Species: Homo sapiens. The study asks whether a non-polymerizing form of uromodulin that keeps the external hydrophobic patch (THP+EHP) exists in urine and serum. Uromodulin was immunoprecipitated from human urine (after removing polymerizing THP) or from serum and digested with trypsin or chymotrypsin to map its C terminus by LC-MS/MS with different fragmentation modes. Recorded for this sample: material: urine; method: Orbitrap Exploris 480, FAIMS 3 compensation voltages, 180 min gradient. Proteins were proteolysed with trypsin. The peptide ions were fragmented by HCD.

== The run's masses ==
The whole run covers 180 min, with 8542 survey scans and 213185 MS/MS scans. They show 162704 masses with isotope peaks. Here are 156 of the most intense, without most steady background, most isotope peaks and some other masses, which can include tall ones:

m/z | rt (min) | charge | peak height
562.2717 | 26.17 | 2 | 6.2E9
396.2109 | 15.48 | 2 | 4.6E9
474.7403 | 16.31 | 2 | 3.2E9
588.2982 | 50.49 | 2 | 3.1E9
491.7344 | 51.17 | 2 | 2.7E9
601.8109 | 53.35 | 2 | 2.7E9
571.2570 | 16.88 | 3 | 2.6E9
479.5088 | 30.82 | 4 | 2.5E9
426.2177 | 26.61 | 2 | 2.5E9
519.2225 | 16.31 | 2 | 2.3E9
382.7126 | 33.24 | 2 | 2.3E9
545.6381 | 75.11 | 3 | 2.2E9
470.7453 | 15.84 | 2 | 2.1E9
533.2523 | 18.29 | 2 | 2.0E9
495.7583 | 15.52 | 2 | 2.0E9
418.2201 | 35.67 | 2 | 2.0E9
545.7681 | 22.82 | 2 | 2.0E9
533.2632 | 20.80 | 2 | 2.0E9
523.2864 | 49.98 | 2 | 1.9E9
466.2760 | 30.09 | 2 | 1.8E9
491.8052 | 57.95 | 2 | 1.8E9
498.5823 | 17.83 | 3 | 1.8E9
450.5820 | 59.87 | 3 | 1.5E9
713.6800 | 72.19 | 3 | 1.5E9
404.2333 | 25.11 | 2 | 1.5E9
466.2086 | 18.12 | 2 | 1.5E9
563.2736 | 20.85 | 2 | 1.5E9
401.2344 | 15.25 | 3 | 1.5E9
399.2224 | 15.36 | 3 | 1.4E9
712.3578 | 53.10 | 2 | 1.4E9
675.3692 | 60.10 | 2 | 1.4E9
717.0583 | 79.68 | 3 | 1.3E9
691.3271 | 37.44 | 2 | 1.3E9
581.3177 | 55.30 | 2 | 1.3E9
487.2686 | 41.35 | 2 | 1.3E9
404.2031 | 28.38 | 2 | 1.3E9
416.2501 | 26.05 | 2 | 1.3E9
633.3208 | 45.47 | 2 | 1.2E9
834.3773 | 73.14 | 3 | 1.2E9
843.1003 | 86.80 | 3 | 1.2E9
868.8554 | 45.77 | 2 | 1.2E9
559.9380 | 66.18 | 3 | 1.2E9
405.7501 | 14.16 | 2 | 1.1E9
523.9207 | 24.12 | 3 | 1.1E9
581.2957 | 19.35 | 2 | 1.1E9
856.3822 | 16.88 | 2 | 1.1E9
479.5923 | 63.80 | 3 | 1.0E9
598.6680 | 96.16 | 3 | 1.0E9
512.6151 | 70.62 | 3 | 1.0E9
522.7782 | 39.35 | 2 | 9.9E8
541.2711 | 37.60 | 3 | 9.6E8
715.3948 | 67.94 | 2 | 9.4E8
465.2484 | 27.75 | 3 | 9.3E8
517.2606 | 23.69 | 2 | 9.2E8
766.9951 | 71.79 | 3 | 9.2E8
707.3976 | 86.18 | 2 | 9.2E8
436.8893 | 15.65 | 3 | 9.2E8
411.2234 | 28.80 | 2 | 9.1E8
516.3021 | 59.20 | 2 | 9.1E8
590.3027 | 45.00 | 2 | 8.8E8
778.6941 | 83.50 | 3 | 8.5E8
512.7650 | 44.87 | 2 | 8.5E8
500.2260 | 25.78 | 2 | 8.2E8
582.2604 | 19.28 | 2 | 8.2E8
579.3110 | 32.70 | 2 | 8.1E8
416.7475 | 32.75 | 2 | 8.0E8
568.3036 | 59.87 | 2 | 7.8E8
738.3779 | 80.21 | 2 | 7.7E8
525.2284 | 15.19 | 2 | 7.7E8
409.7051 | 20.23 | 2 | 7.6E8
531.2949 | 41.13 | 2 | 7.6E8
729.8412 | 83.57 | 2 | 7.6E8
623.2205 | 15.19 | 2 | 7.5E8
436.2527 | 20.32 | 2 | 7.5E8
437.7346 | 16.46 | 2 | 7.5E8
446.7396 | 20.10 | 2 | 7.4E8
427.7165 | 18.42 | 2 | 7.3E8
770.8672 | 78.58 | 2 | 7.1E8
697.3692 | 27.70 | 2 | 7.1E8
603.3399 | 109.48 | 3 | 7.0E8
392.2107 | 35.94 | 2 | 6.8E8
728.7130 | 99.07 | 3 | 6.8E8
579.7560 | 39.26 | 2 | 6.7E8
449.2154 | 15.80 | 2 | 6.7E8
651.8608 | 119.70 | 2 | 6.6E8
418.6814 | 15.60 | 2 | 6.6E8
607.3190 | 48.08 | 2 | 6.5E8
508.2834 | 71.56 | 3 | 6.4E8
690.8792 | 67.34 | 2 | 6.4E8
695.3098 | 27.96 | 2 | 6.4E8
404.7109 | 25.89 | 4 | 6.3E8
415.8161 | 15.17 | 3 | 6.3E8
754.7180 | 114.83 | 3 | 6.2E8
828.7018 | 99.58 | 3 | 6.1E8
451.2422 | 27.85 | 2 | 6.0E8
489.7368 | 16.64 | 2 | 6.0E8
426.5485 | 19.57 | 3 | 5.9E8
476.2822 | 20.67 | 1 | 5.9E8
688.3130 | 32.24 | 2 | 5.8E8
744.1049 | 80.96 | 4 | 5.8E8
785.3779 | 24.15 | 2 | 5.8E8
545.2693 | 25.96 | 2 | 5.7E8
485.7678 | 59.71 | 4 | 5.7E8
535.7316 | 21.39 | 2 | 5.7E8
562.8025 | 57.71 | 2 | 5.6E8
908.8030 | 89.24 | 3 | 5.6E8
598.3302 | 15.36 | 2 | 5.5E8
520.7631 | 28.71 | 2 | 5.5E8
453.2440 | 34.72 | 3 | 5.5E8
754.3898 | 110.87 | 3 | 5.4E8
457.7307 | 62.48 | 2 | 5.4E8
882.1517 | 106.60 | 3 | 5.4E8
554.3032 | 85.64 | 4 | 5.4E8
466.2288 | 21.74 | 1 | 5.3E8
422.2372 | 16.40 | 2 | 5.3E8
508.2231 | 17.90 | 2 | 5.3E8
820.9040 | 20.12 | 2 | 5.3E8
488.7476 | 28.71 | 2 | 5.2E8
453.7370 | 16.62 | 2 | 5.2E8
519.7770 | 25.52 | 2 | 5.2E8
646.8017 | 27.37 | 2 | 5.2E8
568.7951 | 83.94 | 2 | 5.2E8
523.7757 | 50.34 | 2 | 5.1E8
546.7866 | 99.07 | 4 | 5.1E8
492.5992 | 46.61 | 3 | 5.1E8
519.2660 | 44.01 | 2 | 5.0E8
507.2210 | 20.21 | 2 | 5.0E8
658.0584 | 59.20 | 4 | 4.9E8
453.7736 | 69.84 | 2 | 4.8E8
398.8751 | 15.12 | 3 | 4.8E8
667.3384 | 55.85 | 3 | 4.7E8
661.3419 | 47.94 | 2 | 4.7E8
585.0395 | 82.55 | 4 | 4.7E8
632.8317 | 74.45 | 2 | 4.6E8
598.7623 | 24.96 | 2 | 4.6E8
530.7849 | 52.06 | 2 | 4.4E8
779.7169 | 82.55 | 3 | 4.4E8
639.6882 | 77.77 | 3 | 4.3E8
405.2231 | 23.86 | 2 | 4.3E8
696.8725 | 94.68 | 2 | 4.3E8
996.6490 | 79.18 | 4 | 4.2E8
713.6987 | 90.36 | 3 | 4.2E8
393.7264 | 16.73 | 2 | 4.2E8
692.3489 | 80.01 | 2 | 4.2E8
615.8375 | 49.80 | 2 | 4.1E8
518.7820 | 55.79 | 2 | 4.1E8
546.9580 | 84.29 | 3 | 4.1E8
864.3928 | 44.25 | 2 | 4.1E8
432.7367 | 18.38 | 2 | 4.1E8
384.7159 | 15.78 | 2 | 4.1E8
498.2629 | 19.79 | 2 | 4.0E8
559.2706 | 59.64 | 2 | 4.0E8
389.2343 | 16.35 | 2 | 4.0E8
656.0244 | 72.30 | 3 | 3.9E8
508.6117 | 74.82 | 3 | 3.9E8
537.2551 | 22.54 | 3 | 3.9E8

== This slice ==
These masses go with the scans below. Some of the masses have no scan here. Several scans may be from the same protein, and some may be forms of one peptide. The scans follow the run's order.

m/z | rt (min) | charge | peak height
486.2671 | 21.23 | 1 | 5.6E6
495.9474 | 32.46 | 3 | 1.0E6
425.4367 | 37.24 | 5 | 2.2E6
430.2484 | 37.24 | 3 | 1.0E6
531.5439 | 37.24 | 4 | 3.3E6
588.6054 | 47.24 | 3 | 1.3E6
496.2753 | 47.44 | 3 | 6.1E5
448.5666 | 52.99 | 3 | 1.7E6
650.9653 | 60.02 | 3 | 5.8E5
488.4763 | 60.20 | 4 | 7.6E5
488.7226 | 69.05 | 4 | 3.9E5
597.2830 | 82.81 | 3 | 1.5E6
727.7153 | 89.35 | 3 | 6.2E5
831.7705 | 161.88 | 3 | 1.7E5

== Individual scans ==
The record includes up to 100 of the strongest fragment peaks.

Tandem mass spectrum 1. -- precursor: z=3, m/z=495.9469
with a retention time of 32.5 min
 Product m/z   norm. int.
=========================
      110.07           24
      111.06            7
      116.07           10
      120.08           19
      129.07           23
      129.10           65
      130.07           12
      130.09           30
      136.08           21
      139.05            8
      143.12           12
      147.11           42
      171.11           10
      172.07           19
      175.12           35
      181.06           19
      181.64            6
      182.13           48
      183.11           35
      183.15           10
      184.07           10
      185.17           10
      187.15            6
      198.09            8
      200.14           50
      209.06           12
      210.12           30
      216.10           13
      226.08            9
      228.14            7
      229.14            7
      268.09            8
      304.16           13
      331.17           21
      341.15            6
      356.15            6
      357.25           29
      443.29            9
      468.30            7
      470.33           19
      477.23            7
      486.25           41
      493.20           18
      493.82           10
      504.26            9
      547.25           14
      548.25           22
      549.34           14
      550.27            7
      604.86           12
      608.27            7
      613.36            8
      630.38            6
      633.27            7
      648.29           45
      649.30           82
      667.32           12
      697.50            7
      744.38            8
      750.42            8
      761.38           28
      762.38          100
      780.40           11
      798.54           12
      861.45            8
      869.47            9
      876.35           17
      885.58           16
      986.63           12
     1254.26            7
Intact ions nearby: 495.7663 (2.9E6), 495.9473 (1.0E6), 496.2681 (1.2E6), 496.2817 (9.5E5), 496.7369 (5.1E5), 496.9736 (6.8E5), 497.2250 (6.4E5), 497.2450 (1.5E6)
Fragment ions: 147.11 (y1); 357.25 (y3); 470.33 (y4); 697.50 (y6); 798.54 (y7); 885.58 (y8); 443.29 (y8++); 986.63 (y9); 493.82 (y9++); 172.07 (b2); 129.10 (y1-H2O); 130.09 (y1-NH3); 549.34 (y10-NH3++); 613.36 (y11-H2O++); 226.08 (b3-NH3)
Candidate peptides: {"NGAEQTSTVKLPIK": "99%"}
Protein: Membrane-bound transcription factor site-1 protease (MBTPS1, Q14703)

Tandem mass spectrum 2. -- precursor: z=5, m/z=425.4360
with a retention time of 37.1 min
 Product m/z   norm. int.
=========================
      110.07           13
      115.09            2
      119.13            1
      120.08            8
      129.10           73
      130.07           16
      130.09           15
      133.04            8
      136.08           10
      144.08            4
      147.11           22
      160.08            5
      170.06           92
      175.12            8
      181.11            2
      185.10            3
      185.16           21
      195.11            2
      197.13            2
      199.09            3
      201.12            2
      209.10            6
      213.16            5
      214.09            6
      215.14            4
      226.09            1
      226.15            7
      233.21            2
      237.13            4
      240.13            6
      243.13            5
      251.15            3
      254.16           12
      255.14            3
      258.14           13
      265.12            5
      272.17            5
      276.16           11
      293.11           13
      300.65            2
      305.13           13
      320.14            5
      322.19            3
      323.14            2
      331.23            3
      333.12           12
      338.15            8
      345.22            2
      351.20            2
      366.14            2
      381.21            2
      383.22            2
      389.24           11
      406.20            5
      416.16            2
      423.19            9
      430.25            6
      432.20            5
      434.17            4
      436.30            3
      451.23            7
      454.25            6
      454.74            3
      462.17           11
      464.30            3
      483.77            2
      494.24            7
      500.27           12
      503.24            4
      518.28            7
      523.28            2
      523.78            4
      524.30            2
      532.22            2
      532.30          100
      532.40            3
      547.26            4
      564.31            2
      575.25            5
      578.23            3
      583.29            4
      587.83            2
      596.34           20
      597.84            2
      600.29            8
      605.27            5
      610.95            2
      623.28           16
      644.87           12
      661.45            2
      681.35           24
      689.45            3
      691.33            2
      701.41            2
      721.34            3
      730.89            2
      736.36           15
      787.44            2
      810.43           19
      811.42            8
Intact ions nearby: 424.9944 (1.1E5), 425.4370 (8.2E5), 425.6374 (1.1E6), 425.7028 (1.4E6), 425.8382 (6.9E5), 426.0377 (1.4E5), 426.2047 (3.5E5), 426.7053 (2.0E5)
Fragment ions: 175.12 (y1); 272.17 (y2); 432.20 (y3); 503.24 (y4); 600.29 (y5); 300.65 (y5++); 810.43 (y7); 483.77 (y8++); 532.30 (y9++); 596.34 (y10++); 644.87 (y11++); 430.25 (y11+++); 730.89 (y13++); 787.44 (y14++); 213.16 (b2); 254.16 (y2-H2O); 255.14 (y2-NH3); 523.78 (y9-NH3++); 587.83 (y10-NH3++); 185.16 (a2); 320.14 (internal EAH-H2O); 322.19 (internal AHL); 338.15 (internal EAH); 464.30 (internal PRPL); 689.45 (internal PKPRPL); 110.07 (Imm-H); 133.04 (Imm-C(cam))
Candidate peptides: {"VLEAHLGDPKPRPLPAC(+57.02)PR": "99%"}
Protein: Membrane-bound transcription factor site-1 protease (MBTPS1, Q14703)
Likely co-fragmented peptide: FM(+15.99)APDIEAAHR, charge 3, m/z 425.20; its peaks: 383.22 (y3); 454.25 (y4); 578.23 (b5); 583.29 (y5)

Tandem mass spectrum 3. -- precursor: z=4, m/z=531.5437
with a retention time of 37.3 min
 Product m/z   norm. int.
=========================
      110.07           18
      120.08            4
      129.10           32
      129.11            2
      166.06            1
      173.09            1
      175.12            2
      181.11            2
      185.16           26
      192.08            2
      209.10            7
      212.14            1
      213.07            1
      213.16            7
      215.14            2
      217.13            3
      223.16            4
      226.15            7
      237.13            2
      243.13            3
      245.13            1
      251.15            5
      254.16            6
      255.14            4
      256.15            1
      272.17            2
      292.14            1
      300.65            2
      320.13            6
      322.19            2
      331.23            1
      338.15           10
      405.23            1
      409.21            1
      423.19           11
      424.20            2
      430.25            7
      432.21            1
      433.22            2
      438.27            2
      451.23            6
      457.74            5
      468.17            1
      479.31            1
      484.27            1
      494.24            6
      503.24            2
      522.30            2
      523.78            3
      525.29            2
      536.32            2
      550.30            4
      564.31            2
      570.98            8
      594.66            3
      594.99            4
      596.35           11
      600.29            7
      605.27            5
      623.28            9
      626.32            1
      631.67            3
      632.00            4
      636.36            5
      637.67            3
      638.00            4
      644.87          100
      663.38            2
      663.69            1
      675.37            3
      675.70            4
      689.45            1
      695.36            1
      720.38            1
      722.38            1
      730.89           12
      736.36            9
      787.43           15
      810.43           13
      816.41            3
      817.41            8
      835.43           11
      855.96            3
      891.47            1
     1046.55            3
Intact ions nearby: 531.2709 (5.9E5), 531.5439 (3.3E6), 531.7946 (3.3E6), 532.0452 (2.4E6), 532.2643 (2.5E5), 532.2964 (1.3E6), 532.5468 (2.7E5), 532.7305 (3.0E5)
The same neutral mass as scan 2, at another charge and at about the same time. Shared peaks include that scan's y5, y5++, y7, y10++, y11++, y11+++, y13++ and y14++.
Fragment ions: 175.12 (y1); 272.17 (y2); 432.21 (y3); 503.24 (y4); 600.29 (y5); 300.65 (y5++); 810.43 (y7); 596.35 (y10++); 644.87 (y11++); 430.25 (y11+++); 730.89 (y13++); 787.43 (y14++); 525.29 (y14+++); 855.96 (y15++); 570.98 (y15+++); 891.47 (y16++); 594.66 (y16+++); 637.67 (y17+++); 675.37 (y18+++); 213.16 (b2); 550.30 (b5); 663.38 (b6); 835.43 (b8); 254.16 (y2-H2O); 255.14 (y2-NH3); 292.14 (y5-NH3++); 1046.55 (y9-NH3); 523.78 (y9-NH3++); 636.36 (y11-NH3++); 722.38 (y13-NH3++); 817.41 (b8-H2O); 409.21 (b8-H2O++); 457.74 (b9-H2O++); 185.16 (a2); 522.30 (a5); 181.11 (internal AH-CO); 209.10 (internal AH); 215.14 (internal LE-CO); 223.16 (internal HL-CO); 226.15 (internal PK); 243.13 (internal LE); 251.15 (internal HL); 320.13 (internal EAH-H2O); 322.19 (internal AHL); 338.15 (internal EAH); 451.23 (internal LEAH); 479.31 (internal PKPR); 689.45 (internal PKPRPL); 110.07 (Imm-H); 129.11 (Imm-R); 594.99 (y16+++ isotope); 638.00 (y17+++ isotope)
Candidate peptides: {"VLEAHLGDPKPRPLPAC(+57.02)PR": "99%"}
Protein: Membrane-bound transcription factor site-1 protease (MBTPS1, Q14703)

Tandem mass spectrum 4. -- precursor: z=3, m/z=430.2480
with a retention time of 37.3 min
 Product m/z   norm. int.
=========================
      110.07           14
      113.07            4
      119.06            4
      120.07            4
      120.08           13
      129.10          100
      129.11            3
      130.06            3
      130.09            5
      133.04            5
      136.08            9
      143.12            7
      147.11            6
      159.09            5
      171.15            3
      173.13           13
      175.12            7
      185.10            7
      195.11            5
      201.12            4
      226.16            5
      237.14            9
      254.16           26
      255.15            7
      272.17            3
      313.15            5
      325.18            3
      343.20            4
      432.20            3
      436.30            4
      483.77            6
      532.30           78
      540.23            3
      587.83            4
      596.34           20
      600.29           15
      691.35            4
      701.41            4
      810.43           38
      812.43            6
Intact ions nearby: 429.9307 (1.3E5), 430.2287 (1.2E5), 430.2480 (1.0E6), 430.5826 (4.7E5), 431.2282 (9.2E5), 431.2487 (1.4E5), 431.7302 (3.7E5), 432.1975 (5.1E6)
Compared with scan 2, this peptide measures about 834.42 Da lighter. The two peak together, so the shorter may have broken off the longer in the ion source. Recurring here: that scan's y1, y2, y3, y5, y7, y8++, y9++ and y10++.
Fragment ions: 175.12 (y1); 272.17 (y2); 432.20 (y3); 600.29 (y5); 810.43 (y7); 483.77 (y8++); 532.30 (y9++); 596.34 (y10++); 226.16 (b2); 254.16 (y2-H2O); 255.15 (y2-NH3); 587.83 (y10-NH3++); 129.11 (Imm-R); 133.04 (Imm-C(cam))
Candidate peptides: {"PKPRPLPAC(+57.02)PR": "99%"}
Protein: Membrane-bound transcription factor site-1 protease (MBTPS1, Q14703)

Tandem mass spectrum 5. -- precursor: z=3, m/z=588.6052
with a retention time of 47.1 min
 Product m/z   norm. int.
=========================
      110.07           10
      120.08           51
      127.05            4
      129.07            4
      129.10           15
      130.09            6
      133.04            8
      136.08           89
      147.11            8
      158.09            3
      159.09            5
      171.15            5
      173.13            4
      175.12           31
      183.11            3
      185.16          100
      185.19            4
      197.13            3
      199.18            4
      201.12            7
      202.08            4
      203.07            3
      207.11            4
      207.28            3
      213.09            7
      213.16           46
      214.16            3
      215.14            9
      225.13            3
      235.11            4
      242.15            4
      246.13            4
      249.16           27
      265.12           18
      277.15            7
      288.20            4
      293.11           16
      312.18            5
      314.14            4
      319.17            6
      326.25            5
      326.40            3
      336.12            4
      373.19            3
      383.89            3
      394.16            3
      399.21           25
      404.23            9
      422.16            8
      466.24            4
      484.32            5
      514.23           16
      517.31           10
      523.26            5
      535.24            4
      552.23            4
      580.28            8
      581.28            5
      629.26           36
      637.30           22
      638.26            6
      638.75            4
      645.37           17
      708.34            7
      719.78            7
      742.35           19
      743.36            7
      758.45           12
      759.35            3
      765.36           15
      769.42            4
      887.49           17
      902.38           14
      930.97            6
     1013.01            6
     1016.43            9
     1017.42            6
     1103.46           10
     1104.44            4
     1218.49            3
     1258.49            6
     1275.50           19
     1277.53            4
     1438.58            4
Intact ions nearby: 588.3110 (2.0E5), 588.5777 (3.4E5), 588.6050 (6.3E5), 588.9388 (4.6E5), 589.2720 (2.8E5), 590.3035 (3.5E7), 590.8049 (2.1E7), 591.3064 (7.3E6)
Fragment ions: 175.12 (y1); 312.18 (y2); 399.21 (y3); 514.23 (y4); 629.26 (y5); 742.35 (y6); 902.38 (y7); 1016.43 (y8); 1103.46 (y9); 552.23 (y9++); 1218.49 (y10); 1275.50 (y11); 638.26 (y11++); 1438.58 (y12); 719.78 (y12++); 213.16 (b2); 326.25 (b3); 158.09 (y1-NH3); 1258.49 (y11-NH3); 185.16 (a2); 202.08 (internal SN); 203.07 (internal DS); 249.16 (internal LY-CO); 277.15 (internal LY); 336.12 (internal YGD); 110.07 (Imm-H); 133.04 (Imm-C(cam)); 136.08 (Imm-Y)
Candidate peptides: {"IVLYGDSNC(+57.02)LDDSHR": "99%"}
Protein: Membrane-bound transcription factor site-1 protease (MBTPS1, Q14703)
Likely co-fragmented peptide: FSSC(+57.02)GGGGGSFGAGGGFGSR, charge 3, m/z 589.25; its peaks: 235.11 (b2); 319.17 (y3); 466.24 (y4); 523.26 (y5); 580.28 (y6); 637.30 (y7); 708.34 (y8); 765.36 (y9)

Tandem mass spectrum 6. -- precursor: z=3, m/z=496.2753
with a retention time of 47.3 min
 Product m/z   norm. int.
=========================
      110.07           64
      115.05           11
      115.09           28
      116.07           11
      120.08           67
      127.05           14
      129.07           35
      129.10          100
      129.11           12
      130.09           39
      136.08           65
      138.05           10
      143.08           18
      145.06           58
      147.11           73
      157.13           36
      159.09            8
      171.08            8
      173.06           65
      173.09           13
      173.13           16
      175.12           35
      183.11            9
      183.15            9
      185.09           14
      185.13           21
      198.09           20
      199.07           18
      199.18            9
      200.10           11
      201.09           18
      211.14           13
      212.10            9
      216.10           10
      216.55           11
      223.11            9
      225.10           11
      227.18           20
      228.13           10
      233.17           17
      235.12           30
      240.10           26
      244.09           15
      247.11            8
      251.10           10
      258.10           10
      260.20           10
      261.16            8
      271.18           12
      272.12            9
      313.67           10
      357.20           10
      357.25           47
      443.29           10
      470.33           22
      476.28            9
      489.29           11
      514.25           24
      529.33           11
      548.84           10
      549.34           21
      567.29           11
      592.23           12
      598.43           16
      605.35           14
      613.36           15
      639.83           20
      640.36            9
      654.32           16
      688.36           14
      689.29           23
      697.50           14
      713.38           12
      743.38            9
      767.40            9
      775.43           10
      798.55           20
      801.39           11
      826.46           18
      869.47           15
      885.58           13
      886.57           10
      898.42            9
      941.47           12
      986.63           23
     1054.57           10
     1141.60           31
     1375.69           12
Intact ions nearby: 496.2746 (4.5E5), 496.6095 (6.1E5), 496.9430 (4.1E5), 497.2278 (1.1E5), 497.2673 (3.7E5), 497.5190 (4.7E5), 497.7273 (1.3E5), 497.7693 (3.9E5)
Against scan 1, the neutral mass is about 0.99 Da heavier. The peaks in common include that scan's y1, y3, y4, y6, y7, y8, y8++ and y9. Moved by the same mass: that scan's b2 to 173.06.
Fragment ions: 147.11 (y1); 260.20 (y2); 357.25 (y3); 470.33 (y4); 598.43 (y5); 697.50 (y6); 798.55 (y7); 885.58 (y8); 443.29 (y8++); 986.63 (y9); 173.06 (b2); 244.09 (b3); 689.29 (b7); 129.10 (y1-H2O); 130.09 (y1-NH3); 548.84 (y10-H2O++); 549.34 (y10-NH3++); 613.36 (y11-H2O++); 145.06 (a2); 216.10 (a3)
Candidate peptides: {"N(+0.98)GAEQTSTVKLPIK": "95%"}
Protein: Membrane-bound transcription factor site-1 protease (MBTPS1, Q14703)

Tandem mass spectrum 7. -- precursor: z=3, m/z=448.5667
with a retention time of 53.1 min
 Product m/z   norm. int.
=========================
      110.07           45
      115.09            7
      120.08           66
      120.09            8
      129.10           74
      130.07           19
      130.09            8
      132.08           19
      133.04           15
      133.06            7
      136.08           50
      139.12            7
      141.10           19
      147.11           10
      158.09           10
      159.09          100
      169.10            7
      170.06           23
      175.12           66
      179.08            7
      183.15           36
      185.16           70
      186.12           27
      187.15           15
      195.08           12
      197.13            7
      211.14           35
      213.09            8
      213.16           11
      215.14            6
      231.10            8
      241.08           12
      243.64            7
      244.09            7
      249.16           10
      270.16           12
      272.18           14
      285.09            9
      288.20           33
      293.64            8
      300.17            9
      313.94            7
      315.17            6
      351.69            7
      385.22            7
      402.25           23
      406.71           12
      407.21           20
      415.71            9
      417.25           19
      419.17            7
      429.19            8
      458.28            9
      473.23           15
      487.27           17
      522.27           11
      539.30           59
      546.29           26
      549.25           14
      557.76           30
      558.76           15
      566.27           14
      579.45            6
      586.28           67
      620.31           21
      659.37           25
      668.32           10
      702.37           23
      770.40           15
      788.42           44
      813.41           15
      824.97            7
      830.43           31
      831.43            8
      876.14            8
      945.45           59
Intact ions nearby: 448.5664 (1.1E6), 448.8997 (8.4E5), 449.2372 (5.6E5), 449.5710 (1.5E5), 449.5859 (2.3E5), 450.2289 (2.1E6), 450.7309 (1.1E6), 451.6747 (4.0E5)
Fragment ions: 175.12 (y1); 288.20 (y2); 402.25 (y3); 539.30 (y4); 270.16 (y4++); 702.37 (y5); 351.69 (y5++); 830.43 (y6); 415.71 (y6++); 945.45 (y7); 473.23 (y7++); 566.27 (y8++); 213.16 (b2); 158.09 (y1-NH3); 385.22 (y3-NH3); 522.27 (y4-NH3); 813.41 (y6-NH3); 407.21 (y6-NH3++); 557.76 (y8-NH3++); 185.16 (a2); 244.09 (internal DQ); 272.18 (internal LW-CO); 300.17 (internal LW); 110.07 (Imm-H); 136.08 (Imm-Y); 159.09 (Imm-W)
Candidate peptides: {"VLWDQYHNLR": "99%"}
Protein: Membrane-bound transcription factor site-1 protease (MBTPS1, Q14703)

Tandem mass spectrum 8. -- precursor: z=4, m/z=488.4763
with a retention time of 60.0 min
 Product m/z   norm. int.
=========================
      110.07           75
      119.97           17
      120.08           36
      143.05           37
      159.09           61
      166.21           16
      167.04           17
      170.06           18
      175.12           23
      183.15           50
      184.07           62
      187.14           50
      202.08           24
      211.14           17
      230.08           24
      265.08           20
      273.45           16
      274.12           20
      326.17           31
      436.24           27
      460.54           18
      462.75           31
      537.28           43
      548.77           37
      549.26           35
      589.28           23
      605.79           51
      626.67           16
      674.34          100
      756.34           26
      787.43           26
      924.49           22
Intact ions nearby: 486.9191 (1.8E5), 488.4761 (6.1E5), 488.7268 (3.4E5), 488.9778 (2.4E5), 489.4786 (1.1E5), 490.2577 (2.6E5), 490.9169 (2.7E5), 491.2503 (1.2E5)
Fragment ions: 175.12 (y1); 436.24 (y3); 537.28 (y4); 674.34 (y5); 787.43 (y6); 924.49 (y7); 462.75 (y7++); 548.77 (y9++); 605.79 (y10++); 756.34 (y12++); 230.08 (b2); 202.08 (a2); 183.15 (internal PL-CO); 211.14 (internal PL); 326.17 (internal DPL); 110.07 (Imm-H); 120.08 (Imm-F); 159.09 (Imm-W)
Candidate peptides: {"NDPLDWNGDHIHTNFR": "99%"}
Protein: Membrane-bound transcription factor site-1 protease (MBTPS1, Q14703)

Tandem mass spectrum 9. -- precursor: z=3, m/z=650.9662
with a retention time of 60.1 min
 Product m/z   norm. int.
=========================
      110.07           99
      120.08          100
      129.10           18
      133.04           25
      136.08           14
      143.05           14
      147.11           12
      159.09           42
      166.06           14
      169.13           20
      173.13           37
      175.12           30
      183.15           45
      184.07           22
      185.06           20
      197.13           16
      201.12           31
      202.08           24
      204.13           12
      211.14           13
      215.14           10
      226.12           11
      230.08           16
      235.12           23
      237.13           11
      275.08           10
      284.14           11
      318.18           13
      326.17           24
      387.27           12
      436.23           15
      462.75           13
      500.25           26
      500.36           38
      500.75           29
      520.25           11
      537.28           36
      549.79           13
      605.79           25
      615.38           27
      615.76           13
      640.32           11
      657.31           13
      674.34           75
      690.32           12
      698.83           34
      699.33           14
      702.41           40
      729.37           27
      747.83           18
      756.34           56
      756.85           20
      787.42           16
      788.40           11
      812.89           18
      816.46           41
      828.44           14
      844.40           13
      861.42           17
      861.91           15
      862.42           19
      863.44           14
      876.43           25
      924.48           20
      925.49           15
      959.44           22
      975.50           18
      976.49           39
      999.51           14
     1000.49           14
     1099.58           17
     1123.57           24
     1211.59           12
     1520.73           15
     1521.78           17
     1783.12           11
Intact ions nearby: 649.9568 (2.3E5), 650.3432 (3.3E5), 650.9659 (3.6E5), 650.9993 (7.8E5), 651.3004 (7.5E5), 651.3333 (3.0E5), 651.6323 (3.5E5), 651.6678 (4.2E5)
The same neutral mass as scan 8, in a different charge state and at about the same time. Recurring here: scan 8's y3, y4, y5, y6, y7, y7++, y10++ and y12++.
Fragment ions: 175.12 (y1); 436.23 (y3); 537.28 (y4); 674.34 (y5); 787.42 (y6); 924.48 (y7); 462.75 (y7++); 520.25 (y8++); 605.79 (y10++); 698.83 (y11++); 756.34 (y12++); 812.89 (y13++); 861.42 (y14++); 230.08 (b2); 657.31 (y5-NH3); 690.32 (y11-NH3++); 747.83 (y12-NH3++); 202.08 (a2); 326.17 (internal DPL); 110.07 (Imm-H); 120.08 (Imm-F); 159.09 (Imm-W)
Candidate peptides: {"NDPLDWNGDHIHTNFR": "99%"}
Protein: Membrane-bound transcription factor site-1 protease (MBTPS1, Q14703)

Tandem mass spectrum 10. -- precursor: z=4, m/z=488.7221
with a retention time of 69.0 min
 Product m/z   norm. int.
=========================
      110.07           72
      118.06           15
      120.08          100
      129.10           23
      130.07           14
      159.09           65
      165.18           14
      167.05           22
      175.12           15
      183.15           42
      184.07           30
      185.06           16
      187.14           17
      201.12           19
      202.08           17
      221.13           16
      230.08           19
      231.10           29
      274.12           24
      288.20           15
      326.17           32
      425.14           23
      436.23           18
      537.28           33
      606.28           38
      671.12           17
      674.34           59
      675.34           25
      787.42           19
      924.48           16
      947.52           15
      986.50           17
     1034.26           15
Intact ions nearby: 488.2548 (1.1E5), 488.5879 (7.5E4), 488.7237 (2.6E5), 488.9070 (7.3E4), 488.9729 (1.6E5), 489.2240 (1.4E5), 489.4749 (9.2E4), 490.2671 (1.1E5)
Against scan 9, this peptide measures about 0.98 Da heavier. Recurring here: that scan's b2, y1, y3, y4, y5, y6 and y7. Moved by the same mass, divided by the ion's charge: that scan's y10++ to 606.28.
Fragment ions: 175.12 (y1); 436.23 (y3); 537.28 (y4); 674.34 (y5); 787.42 (y6); 924.48 (y7); 606.28 (y10++); 230.08 (b2); 202.08 (a2); 326.17 (internal DPL); 425.14 (internal N(+0.98)GDH); 110.07 (Imm-H); 120.08 (Imm-F); 159.09 (Imm-W)
Candidate peptides: {"NDPLDWN(+0.98)GDHIHTNFR": "90%"}
Protein: Membrane-bound transcription factor site-1 protease (MBTPS1, Q14703)

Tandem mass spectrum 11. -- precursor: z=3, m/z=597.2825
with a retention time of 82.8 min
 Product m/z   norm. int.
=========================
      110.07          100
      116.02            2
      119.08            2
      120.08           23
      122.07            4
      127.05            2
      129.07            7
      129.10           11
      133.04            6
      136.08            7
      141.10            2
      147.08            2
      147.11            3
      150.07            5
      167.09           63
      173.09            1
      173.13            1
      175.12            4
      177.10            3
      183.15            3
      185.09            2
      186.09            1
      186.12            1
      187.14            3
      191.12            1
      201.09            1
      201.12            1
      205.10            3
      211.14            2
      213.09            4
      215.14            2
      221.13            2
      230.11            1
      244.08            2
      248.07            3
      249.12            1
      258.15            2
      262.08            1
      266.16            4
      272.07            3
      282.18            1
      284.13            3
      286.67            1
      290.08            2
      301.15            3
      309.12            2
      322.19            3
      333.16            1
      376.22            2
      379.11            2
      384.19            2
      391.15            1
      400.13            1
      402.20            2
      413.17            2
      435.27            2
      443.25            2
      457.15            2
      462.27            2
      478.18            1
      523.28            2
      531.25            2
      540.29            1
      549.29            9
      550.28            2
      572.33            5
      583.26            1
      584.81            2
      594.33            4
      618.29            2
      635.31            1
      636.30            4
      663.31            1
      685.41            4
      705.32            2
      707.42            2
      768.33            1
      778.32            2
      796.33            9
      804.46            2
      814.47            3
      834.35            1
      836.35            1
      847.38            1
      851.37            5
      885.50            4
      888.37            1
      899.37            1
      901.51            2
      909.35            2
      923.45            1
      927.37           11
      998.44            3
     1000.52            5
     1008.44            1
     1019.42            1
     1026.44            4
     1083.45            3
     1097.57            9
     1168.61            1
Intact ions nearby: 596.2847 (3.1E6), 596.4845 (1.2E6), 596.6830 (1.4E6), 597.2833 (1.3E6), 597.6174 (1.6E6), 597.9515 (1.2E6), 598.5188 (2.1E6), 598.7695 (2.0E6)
Fragment ions: 175.12 (y1); 322.19 (y2); 435.27 (y3); 572.33 (y4); 286.67 (y4++); 685.41 (y5); 885.50 (y7); 443.25 (y7++); 1000.52 (y8); 1097.57 (y9); 549.29 (y9++); 1168.61 (y10); 584.81 (y10++); 290.08 (b2); 540.29 (y9-H2O++); 272.07 (b2-H2O); 400.13 (b3-H2O); 457.15 (b4-H2O); 262.08 (a2); 173.09 (internal AE-CO); 177.10 (internal GF-CO); 185.09 (internal PD-CO); 186.09 (internal QG); 201.09 (internal AE); 205.10 (internal GF); 213.09 (internal PD); 284.13 (internal APD); 333.16 (internal QGF); 413.17 (internal PDAE); 663.31 (internal PDAELH); 110.07 (Imm-H); 120.08 (Imm-F); 133.04 (Imm-C(cam))
Candidate peptides: {"EC(+57.02)QGFAPDAELHIFR": "99%"}
Protein: Membrane-bound transcription factor site-1 protease (MBTPS1, Q14703)

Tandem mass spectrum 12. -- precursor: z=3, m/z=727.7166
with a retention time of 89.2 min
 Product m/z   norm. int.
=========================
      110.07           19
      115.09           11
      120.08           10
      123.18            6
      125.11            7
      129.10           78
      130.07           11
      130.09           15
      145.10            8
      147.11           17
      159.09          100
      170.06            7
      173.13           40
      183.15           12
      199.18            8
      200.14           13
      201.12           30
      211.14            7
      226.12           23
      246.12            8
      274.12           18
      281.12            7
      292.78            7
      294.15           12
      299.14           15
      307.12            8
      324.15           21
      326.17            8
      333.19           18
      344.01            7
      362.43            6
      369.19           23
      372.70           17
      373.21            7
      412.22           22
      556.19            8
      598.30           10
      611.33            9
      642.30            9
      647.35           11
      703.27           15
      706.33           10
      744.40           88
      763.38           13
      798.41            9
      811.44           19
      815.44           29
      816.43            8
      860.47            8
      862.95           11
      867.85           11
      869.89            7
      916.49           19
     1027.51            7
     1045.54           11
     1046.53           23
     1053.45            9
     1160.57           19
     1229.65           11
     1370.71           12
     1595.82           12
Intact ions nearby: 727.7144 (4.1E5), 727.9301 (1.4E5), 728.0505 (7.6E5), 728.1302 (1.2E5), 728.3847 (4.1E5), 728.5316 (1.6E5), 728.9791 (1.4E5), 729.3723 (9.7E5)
Fragment ions: 147.11 (y1); 333.19 (y2); 647.35 (y5); 744.40 (y6); 372.70 (y6++); 815.44 (y7); 916.49 (y8); 1045.54 (y9); 1160.57 (y10); 1370.71 (y12); 1595.82 (y14); 798.41 (y14++); 201.12 (b2); 811.44 (b7); 129.10 (y1-H2O); 130.09 (y1-NH3); 1027.51 (y9-H2O); 369.19 (b3-H2O); 173.13 (a2); 183.15 (internal PL-CO); 200.14 (internal AK); 211.14 (internal PL); 226.12 (internal PQ); 246.12 (internal SW-CO); 274.12 (internal SW); 281.12 (internal PSN-H2O); 299.14 (internal PSN); 326.17 (internal PLN(+0.98)); 412.22 (internal PSNL); 598.30 (internal PSNLW); 159.09 (Imm-W)
Candidate peptides: {"LSWAKPQPLN(+0.98)ETAPSNLWK": "98%"}
Protein: Membrane-bound transcription factor site-1 protease (MBTPS1, Q14703)

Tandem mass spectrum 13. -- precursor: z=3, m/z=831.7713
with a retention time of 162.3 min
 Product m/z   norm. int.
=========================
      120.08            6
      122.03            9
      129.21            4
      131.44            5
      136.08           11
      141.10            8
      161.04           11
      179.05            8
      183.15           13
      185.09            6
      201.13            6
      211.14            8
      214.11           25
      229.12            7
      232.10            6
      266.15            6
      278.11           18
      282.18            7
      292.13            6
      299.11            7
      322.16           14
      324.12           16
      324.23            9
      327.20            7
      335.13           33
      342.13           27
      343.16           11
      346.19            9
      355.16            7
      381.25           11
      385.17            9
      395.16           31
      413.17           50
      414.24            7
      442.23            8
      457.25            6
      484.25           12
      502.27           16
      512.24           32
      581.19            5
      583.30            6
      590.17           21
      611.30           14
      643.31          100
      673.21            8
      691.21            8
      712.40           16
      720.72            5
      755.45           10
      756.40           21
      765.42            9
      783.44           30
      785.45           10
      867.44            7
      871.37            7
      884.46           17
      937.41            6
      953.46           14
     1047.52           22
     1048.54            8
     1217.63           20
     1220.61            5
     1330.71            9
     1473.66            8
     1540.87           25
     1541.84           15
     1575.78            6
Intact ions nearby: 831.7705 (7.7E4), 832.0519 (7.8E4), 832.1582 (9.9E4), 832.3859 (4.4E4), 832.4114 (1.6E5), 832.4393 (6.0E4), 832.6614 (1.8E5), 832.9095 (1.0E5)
Fragment ions: 346.19 (y4); 643.31 (y7); 322.16 (y7++); 756.40 (y8); 884.46 (y9); 1047.52 (y10); 1217.63 (y12); 1330.71 (y13); 1540.87 (y15); 342.13 (b3); 413.17 (b4); 512.24 (b5); 611.30 (b6); 953.46 (b9); 867.44 (y9-NH3); 324.12 (b3-H2O); 395.16 (b4-H2O); 385.17 (a4); 183.15 (internal PI-CO); 201.13 (internal VE-CO); 211.14 (internal PI); 229.12 (internal VE); 282.18 (internal IPA); 292.13 (internal YQ); 324.23 (internal PIL); 343.16 (internal VEN); 355.16 (internal PAEG); 381.25 (internal PILG); 442.23 (internal VVEN); 502.27 (internal YQIP); 136.08 (Imm-Y)
Candidate peptides: {"(-17.03)-QETAVVENVPILGLYQIPAEGGGR": "99%"}
Protein: Membrane-bound transcription factor site-1 protease (MBTPS1, Q14703)

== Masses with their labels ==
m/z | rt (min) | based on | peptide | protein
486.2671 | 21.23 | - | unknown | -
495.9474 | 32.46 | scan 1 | NGAEQTSTVKLPIK | MBTPS1
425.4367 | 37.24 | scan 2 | VLEAHLGDPKPRPLPAC(+57.02)PR | MBTPS1
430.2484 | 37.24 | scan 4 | PKPRPLPAC(+57.02)PR | MBTPS1
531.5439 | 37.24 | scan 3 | VLEAHLGDPKPRPLPAC(+57.02)PR | MBTPS1
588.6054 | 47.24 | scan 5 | IVLYGDSNC(+57.02)LDDSHR | MBTPS1
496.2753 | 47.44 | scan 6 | N(+0.98)GAEQTSTVKLPIK | MBTPS1
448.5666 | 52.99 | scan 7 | VLWDQYHNLR | MBTPS1
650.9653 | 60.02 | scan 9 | NDPLDWNGDHIHTNFR | MBTPS1
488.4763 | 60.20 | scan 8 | NDPLDWNGDHIHTNFR | MBTPS1
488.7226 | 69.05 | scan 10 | NDPLDWN(+0.98)GDHIHTNFR | MBTPS1
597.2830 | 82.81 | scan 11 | EC(+57.02)QGFAPDAELHIFR | MBTPS1
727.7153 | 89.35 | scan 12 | LSWAKPQPLN(+0.98)ETAPSNLWK | MBTPS1
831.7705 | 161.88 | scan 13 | (-17.03)-QETAVVENVPILGLYQIPAEGGGR | MBTPS1

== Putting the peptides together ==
- Scans 1, 2, 3, 4, 5, 6, 7, 8, 9, 10, 11, 12 and 13: 9 peptides of Membrane-bound transcription factor site-1 protease (MBTPS1, Q14703). These scans cover residues 262-276, 597-610, 623-632, 647-662, 817-855 and 911-948 of its 1052 residues.